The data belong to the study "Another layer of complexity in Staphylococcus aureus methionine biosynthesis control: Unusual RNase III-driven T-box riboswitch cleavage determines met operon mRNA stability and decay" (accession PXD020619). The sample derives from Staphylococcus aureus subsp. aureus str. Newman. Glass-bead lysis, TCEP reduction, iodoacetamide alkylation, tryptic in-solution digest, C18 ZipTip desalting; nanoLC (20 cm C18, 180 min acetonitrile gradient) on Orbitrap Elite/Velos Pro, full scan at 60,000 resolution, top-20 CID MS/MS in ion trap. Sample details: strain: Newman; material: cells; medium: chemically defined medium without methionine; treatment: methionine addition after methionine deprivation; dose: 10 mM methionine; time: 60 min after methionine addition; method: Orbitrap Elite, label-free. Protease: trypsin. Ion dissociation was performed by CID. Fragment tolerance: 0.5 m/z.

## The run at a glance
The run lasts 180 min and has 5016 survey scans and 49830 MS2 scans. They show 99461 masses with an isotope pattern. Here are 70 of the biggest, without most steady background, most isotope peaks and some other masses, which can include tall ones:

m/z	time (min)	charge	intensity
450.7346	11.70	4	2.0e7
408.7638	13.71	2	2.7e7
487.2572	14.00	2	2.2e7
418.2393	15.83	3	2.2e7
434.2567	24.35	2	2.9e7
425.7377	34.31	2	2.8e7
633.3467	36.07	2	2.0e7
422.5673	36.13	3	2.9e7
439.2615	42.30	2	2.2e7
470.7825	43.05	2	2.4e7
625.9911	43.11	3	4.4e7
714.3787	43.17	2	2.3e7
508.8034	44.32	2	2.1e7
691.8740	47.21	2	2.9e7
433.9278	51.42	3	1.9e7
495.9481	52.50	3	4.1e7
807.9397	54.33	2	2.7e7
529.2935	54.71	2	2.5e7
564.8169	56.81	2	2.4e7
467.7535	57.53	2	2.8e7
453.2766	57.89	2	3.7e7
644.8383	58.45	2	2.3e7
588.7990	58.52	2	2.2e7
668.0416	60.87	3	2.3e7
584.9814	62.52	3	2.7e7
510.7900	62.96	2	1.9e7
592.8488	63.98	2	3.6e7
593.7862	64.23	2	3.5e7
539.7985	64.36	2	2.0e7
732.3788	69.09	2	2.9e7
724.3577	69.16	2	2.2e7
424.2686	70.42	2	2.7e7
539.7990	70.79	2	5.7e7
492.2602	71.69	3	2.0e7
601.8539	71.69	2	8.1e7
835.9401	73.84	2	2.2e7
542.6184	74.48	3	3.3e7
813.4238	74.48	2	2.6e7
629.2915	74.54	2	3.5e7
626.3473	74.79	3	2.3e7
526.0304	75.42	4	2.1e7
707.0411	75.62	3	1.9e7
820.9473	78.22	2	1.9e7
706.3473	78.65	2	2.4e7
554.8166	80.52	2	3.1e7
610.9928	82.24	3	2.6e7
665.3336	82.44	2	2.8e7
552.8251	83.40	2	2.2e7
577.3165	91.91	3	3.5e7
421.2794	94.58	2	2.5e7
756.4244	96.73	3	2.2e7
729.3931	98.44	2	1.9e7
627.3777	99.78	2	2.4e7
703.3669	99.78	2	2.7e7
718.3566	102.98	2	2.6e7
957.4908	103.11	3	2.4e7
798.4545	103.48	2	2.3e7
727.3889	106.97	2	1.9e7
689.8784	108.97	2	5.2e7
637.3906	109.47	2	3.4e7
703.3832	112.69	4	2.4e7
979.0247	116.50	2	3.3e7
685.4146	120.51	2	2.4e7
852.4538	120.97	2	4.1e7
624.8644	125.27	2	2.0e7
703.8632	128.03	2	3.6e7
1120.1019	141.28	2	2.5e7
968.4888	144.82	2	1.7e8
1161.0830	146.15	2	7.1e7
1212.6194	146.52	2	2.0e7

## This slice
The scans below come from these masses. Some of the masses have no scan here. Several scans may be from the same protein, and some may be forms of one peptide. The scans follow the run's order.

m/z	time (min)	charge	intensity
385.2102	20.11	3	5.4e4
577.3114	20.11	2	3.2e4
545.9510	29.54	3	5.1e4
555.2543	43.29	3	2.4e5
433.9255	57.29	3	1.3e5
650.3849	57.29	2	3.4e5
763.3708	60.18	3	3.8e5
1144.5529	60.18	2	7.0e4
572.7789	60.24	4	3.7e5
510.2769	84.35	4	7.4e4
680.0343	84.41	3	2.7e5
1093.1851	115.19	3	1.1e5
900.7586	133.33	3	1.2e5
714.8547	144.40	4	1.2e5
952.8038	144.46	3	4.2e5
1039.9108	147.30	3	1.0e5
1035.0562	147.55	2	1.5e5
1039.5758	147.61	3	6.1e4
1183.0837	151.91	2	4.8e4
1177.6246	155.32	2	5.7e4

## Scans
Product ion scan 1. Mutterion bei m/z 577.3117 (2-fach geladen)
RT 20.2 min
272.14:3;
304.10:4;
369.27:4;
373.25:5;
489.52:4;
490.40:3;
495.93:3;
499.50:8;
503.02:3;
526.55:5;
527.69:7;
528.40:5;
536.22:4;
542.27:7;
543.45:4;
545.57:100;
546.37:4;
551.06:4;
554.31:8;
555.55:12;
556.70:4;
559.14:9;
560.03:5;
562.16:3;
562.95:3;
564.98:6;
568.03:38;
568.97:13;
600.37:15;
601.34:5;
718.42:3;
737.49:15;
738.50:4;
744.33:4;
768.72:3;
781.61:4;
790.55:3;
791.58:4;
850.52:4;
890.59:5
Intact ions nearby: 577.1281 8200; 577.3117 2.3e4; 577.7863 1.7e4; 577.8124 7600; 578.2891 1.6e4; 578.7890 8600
Putative peptide: VGM(ox)IHGGLTPR
ID confidence: firm
Fragment assignments: 304.10 b3+; 369.27 y7++; 373.25 y3+; 536.22 b5-H2O+; 554.31 b5+; 568.03 prec-H2O++; 600.37 y6+; 601.34 y6+ iso1; 737.49 y7+; 738.50 y7+ iso1; 850.52 y8+

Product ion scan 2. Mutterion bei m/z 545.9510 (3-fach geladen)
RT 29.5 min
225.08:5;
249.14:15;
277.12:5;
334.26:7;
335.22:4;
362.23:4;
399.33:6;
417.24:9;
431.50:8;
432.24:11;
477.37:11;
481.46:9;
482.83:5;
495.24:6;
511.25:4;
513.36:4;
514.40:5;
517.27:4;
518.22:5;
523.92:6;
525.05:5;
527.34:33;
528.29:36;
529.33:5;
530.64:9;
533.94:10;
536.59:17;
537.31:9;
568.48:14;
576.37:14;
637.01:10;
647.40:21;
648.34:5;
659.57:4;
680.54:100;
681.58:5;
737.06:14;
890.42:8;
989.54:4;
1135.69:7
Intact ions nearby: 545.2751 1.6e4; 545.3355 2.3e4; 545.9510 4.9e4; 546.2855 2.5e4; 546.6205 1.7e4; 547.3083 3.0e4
Putative peptide: YLSHPEYVAVDSKK
ID confidence: firm
Fragment assignments: 249.14 a2+; 277.12 b2+; 362.23 y3+; 477.37 y4+; 495.24 b8++; 530.64 b9++; 568.48 y10++; 576.37 y5+; 637.01 y11++; 647.40 y6+; 648.34 y6+ iso1; 680.54 y12++; 737.06 y13++; 890.42 b7+; 989.54 b8+; 1135.69 y10+

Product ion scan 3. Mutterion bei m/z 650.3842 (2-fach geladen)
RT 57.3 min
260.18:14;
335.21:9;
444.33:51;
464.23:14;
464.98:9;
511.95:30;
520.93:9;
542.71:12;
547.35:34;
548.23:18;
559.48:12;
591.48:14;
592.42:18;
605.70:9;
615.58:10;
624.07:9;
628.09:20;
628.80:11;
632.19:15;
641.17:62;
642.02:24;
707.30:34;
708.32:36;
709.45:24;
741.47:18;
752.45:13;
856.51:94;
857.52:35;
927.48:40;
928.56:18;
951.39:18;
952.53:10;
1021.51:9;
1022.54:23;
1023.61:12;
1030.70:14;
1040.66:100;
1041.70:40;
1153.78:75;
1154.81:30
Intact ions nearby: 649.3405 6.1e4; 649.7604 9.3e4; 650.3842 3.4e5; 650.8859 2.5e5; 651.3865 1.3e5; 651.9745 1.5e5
Putative peptide: LRTQIEDALIK
ID confidence: firm
Fragment assignments: 260.18 y2+; 444.33 y4+; 520.93 b9++; 559.48 y5+; 641.17 prec-H2O++; 741.47 b6+; 856.51 b7+; 857.52 b7+ iso1; 927.48 b8+; 928.56 b8+ iso1; 1022.54 b9-H2O+; 1030.70 y9+; 1040.66 b9+; 1041.70 b9+ iso1; 1153.78 b10+; 1154.81 b10+ iso1

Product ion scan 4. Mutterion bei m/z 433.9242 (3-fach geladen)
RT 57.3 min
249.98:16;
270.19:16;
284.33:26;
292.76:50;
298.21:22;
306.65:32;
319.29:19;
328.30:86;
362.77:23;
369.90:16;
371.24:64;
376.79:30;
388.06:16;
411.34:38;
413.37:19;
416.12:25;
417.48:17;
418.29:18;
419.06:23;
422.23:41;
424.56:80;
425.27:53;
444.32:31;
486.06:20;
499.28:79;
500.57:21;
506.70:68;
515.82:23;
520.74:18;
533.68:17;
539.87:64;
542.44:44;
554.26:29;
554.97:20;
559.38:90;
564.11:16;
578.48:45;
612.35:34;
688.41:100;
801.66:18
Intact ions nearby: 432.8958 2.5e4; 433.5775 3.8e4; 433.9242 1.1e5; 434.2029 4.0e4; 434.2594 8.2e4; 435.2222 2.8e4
Same neutral mass as scan 3, at another charge and at about the same time. Recurring here: scan 3's b9++, y4+ and y5+.
Putative peptide: LRTQIEDALIK
ID confidence: firm
Fragment assignments: 270.19 b2+; 306.65 b5++; 371.24 b3+ or b6++; 444.32 y4+; 499.28 b4+; 515.82 y9++; 520.74 b9++; 559.38 y5+; 612.35 b5+; 688.41 y6+

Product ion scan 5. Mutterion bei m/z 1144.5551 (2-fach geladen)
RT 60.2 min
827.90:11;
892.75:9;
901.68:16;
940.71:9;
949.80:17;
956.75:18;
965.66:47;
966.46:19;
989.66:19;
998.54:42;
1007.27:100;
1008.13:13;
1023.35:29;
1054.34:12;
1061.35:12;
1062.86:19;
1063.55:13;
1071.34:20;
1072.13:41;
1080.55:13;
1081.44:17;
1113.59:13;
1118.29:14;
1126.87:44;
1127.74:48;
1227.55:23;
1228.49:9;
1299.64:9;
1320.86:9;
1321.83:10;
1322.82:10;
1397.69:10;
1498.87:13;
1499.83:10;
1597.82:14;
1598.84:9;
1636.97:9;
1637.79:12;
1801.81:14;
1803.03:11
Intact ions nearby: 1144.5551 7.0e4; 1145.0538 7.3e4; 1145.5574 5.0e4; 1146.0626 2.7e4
Putative peptide: NEDKGFVTGLHTSHLNFDEK
ID confidence: firm
Fragment assignments: 901.68 y16++; 965.66 y17++; 989.66 y8+; 1007.27 b18++; 1023.35 y18++; 1227.55 y10+; 1228.49 y10+ iso1; 1299.64 b12+; 1397.69 y12+; 1498.87 y13+; 1499.83 y13+ iso1; 1597.82 y14+; 1598.84 y14+ iso1; 1636.97 b15+; 1637.79 b15+ iso1; 1801.81 y16+

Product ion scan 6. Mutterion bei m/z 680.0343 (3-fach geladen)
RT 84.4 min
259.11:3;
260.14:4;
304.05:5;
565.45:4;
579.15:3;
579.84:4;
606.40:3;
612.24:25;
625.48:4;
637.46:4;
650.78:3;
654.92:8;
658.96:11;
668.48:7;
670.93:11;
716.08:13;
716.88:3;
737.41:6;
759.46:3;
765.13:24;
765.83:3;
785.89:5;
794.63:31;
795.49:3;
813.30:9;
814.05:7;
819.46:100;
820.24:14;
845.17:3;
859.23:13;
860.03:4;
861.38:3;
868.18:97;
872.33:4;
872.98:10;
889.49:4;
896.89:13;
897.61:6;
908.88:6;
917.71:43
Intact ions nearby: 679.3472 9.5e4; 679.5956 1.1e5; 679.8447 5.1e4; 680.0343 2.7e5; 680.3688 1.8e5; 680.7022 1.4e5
Putative peptide: GFVFNTVDIKDGELKEVK
ID confidence: good
Fragment assignments: 304.05 b3+; 579.84 y10++; 612.24 y16+++; 637.46 y11++; 765.13 b7+; 794.63 y14++; 859.23 y15-H2O++ or y15-NH3++; 868.18 y15++; 896.89 b16++; 917.71 y16++

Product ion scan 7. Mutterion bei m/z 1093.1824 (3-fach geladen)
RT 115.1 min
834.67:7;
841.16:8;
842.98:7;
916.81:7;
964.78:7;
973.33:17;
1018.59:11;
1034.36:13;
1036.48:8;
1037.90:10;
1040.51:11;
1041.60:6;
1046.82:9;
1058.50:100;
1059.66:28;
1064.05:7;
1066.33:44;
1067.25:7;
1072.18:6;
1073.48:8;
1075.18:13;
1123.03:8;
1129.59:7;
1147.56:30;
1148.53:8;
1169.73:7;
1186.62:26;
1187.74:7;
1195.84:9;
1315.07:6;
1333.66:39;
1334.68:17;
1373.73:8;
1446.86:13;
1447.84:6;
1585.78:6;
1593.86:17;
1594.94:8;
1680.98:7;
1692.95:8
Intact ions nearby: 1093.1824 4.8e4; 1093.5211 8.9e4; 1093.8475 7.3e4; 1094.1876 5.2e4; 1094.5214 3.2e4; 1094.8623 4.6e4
Putative peptide: C(cam)KDMQDAGQLPQNVVFIFQPAEETGGGANR
ID confidence: good
Fragment assignments: 842.98 b15++; 973.33 b17++; 1040.51 y11-H2O+; 1046.82 b18++; 1058.50 y11+; 1059.66 y11+ iso1; 1066.33 y20++; 1123.03 y21++; 1129.59 b10-H2O+; 1147.56 b10+; 1148.53 b10+ iso1; 1186.62 y12+; 1187.74 y12+ iso1; 1333.66 y13+; 1334.68 y13+ iso1; 1446.86 y14+; 1447.84 y14+ iso1; 1585.78 b14+; 1593.86 y15+; 1594.94 y15+ iso1; 1692.95 y16+

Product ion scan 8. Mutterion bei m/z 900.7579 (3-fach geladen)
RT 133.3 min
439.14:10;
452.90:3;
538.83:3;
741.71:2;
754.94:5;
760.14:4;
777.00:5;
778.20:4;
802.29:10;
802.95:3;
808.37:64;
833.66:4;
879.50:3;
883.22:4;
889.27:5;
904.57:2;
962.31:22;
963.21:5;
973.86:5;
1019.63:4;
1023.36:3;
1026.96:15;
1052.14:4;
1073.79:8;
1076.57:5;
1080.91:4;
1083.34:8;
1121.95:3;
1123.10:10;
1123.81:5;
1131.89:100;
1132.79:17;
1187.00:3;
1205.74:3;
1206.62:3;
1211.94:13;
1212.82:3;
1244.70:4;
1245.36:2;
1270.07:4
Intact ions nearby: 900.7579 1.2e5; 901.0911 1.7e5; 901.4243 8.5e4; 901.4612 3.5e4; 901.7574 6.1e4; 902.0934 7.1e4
Putative peptide: YDC(cam)PLETGVIAYLEGN(deam)GSHTIAYR
ID confidence: good
Fragment assignments: 439.14 b3+; 452.90 y8++; 538.83 y10++; 777.00 y14++; 802.29 y22-H2O+++; 808.37 y22+++; 833.66 y15++; 879.50 b7+; 904.57 y8+; 962.31 y18++ or b18-H2O++; 1019.63 y9+; 1026.96 y19++; 1076.57 y10+; 1131.89 y21++; 1211.94 y22++

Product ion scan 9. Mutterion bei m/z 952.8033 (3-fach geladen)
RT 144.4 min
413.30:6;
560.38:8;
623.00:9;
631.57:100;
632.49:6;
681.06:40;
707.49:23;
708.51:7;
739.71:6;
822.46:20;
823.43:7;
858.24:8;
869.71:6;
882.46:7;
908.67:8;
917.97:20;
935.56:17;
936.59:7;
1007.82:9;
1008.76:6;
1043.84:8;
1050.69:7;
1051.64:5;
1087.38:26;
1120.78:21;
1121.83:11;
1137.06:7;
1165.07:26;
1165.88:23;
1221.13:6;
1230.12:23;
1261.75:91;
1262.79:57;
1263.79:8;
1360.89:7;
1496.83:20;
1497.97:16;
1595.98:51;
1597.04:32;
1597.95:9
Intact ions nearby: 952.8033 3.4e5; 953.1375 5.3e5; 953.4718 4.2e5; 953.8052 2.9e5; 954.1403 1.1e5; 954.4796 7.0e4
Putative peptide: GIDIEGVSHVINFDVPNDIDFFTHR
ID confidence: firm
Fragment assignments: 413.30 y3+; 560.38 y4+; 631.57 y10++; 681.06 y11++; 707.49 y5+; 708.51 y5+ iso1; 822.46 y6+; 823.43 y6+ iso1; 858.24 y22+++; 908.67 b9+; 935.56 y7+; 936.59 y7+ iso1; 1007.82 b10+; 1008.76 b10+ iso1; 1043.84 y17++; 1050.69 y8+; 1051.64 y8+ iso1; 1087.38 y18++; 1120.78 b11+; 1121.83 b11+ iso1; 1137.06 y19++; 1165.07 y20++; 1261.75 y10+; 1262.79 y10+ iso1; 1360.89 y11+; 1496.83 b14+; 1497.97 b14+ iso1; 1595.98 b15+; 1597.04 b15+ iso1

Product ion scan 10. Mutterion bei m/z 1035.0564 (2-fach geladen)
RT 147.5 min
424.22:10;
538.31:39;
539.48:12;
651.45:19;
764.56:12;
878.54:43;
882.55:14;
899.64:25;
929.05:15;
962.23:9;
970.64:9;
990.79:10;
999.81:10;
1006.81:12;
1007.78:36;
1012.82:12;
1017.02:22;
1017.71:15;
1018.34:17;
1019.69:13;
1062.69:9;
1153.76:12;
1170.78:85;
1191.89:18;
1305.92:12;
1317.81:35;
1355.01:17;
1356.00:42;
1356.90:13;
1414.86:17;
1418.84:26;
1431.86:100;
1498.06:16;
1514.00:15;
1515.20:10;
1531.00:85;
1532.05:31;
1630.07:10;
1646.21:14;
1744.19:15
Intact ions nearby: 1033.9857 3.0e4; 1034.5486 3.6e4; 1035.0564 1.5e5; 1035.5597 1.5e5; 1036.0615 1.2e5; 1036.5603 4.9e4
Putative peptide: VLINVVNFYENLLNNYK
ID confidence: firm
Fragment assignments: 424.22 y3+; 538.31 y4+; 651.45 y5+; 764.56 y6+; 878.54 y7+; 882.55 b8-NH3+; 899.64 b8+; 929.05 y15++; 990.79 y8-NH3+; 1007.78 y8+; 1062.69 b9+; 1153.76 y9-NH3+; 1170.78 y9+; 1191.89 b10+; 1305.92 b11+; 1317.81 y10+; 1414.86 y11-NH3+; 1418.84 b12+; 1431.86 y11+; 1514.00 b13-H2O+ or y12-NH3+; 1531.00 y12+; 1630.07 y13+; 1646.21 b14+; 1744.19 y14+

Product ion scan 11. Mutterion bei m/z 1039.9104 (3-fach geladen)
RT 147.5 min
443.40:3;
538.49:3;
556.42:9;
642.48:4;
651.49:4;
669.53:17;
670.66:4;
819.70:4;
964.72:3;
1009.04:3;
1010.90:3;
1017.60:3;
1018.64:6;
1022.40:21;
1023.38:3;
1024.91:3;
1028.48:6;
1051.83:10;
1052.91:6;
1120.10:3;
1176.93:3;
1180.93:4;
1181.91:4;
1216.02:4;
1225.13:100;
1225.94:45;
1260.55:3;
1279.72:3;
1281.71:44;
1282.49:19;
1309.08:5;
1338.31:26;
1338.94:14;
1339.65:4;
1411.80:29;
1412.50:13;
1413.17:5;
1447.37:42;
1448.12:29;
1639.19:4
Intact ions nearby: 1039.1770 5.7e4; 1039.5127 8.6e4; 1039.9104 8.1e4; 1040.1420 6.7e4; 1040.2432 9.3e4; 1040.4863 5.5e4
Putative peptide: SHAFLLPLMQ(deam)LIDSEIKEPQAIVVAPTR
ID confidence: fair
Other possibilities: SHAFLLPLMQLIDSEIKEPQ(deam)AIVVAPTR (speculative)
Fragment assignments for the leading candidate: 443.40 b4+; 538.49 b5-H2O+; 556.42 b5+; 642.48 y6+; 651.49 b6-H2O+; 669.53 b6+; 670.66 b6+ iso1; 819.70 y15++; 1051.83 y10+; 1052.91 y10+ iso1; 1176.93 y21++; 1180.93 y11+; 1225.13 y22++; 1281.71 y23++; 1309.08 y12+; 1411.80 y25++; 1413.17 b26-H2O++; 1447.37 y26++

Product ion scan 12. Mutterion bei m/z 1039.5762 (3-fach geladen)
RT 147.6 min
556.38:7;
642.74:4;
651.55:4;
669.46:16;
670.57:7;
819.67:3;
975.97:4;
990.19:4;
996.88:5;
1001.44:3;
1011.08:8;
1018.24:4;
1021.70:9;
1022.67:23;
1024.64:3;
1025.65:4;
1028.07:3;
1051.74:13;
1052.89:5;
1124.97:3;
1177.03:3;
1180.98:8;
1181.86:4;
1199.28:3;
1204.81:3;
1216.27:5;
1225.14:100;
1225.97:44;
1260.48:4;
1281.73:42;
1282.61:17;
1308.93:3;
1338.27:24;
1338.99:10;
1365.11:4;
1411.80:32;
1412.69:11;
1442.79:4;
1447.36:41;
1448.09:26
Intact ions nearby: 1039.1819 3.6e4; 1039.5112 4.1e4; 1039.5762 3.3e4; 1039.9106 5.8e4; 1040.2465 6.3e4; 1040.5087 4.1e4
Putative peptide: SHAFLLPLMQLIDSEIKEPQAIVVAPTR
ID confidence: good
Fragment assignments: 556.38 b5+; 651.55 b6-H2O+; 669.46 b6+; 670.57 b6+ iso1; 819.67 y15++; 990.19 y18++; 1024.64 b18-H2O++; 1051.74 y10+; 1052.89 y10+ iso1; 1225.14 y22++; 1308.93 y12+

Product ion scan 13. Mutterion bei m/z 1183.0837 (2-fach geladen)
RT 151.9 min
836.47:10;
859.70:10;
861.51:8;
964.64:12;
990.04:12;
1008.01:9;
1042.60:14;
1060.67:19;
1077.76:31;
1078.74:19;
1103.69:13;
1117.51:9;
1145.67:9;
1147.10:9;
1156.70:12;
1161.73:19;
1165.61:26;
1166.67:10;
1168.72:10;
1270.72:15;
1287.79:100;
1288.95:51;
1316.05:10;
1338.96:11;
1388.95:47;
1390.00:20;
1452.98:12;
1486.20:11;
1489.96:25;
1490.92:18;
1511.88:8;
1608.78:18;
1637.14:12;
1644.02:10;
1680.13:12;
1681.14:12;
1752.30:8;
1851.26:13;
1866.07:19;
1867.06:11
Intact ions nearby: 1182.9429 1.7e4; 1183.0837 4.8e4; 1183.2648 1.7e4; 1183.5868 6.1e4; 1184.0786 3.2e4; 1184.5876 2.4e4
Putative peptide: DGTLLNDFTTPILQEVMENSK
ID confidence: firm
Fragment assignments: 836.47 y7+; 859.70 b8-NH3+; 964.64 y8+; 1060.67 b10-H2O+ or y9-NH3+; 1077.76 y9+; 1078.74 b10+; 1287.79 y11+; 1388.95 y12+; 1390.00 y12+ iso1; 1489.96 y13+; 1490.92 y13+ iso1; 1637.14 y14+; 1866.07 y16+; 1867.06 y16+ iso1

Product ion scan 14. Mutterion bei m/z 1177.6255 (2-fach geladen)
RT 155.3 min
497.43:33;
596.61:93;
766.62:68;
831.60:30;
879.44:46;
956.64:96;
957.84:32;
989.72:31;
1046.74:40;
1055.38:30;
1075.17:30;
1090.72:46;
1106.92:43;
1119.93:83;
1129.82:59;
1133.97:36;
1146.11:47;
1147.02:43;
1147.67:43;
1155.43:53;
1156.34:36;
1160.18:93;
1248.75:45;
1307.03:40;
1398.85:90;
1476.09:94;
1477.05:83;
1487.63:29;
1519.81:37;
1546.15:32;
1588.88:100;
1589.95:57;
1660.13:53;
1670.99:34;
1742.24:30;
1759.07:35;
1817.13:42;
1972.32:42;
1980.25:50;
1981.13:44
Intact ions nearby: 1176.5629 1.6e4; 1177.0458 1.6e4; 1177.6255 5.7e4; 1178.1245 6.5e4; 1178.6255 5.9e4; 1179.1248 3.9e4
Putative peptide: (cam)-VLINVVNFYENLLNNYKEV
ID confidence: fair
Fragment assignments: 497.43 b4+; 596.61 b5+; 766.62 y6+; 879.44 y7+; 956.64 b8+; 957.84 b8+ iso1; 1106.92 y9+; 1119.93 b9+; 1248.75 b10+; 1398.85 y11+; 1476.09 b12+; 1477.05 b12+ iso1; 1546.15 y12+; 1660.13 y13+; 1759.07 y14+; 1817.13 b15+; 1972.32 y16+; 1980.25 b16+; 1981.13 b16+ iso1

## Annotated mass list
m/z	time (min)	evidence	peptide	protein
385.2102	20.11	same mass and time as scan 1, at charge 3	VGM(ox)IHGGLTPR	cshB
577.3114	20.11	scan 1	VGM(ox)IHGGLTPR	cshB
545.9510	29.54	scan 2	YLSHPEYVAVDSKK	cshB
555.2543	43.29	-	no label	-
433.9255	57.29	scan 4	LRTQIEDALIK	SAV1398
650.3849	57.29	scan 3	LRTQIEDALIK	SAV1398
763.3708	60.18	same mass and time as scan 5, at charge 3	NEDKGFVTGLHTSHLNFDEK	SAV1398
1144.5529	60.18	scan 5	NEDKGFVTGLHTSHLNFDEK	SAV1398
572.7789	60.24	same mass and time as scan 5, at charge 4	NEDKGFVTGLHTSHLNFDEK	SAV1398
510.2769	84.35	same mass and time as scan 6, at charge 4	GFVFNTVDIKDGELKEVK	cshB
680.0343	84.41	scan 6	GFVFNTVDIKDGELKEVK	cshB
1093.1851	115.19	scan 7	C(cam)KDMQDAGQLPQNVVFIFQPAEETGGGANR	SAV1398
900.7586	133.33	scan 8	YDC(cam)PLETGVIAYLEGN(deam)GSHTIAYR	SAV1398
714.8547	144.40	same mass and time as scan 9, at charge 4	GIDIEGVSHVINFDVPNDIDFFTHR	cshB
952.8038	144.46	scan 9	GIDIEGVSHVINFDVPNDIDFFTHR	cshB
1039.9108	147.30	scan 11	SHAFLLPLMQ(deam)LIDSEIKEPQAIVVAPTR (site uncertain)	cshB
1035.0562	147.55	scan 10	VLINVVNFYENLLNNYK	a variant or close relative of SAV1398
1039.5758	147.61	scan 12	SHAFLLPLMQLIDSEIKEPQAIVVAPTR	cshB
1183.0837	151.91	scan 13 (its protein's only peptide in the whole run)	DGTLLNDFTTPILQEVMENSK	Phage head protein (A0A0H3K861) (rests on one peptide)
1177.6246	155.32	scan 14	(cam)-VLINVVNFYENLLNNYKEV (uncertain)	a variant or close relative of SAV1398, if the peptide is right

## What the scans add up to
- Scans 1, 2, 6, 9, 11 and 12: 5 peptides of DEAD-box ATP-dependent RNA helicase CshB (cshB, A0A0H3KGR0). These scans cover residues 55-82, 199-212, 270-280, 306-330 and 362-379 of its 448 residues.
- Scans 3, 4, 5, 7, 8 and 10: 5 peptides of Uncharacterized hydrolase SAV1398 (SAV1398, Q99U87) or of its close relatives. Scan 14 may belong here too.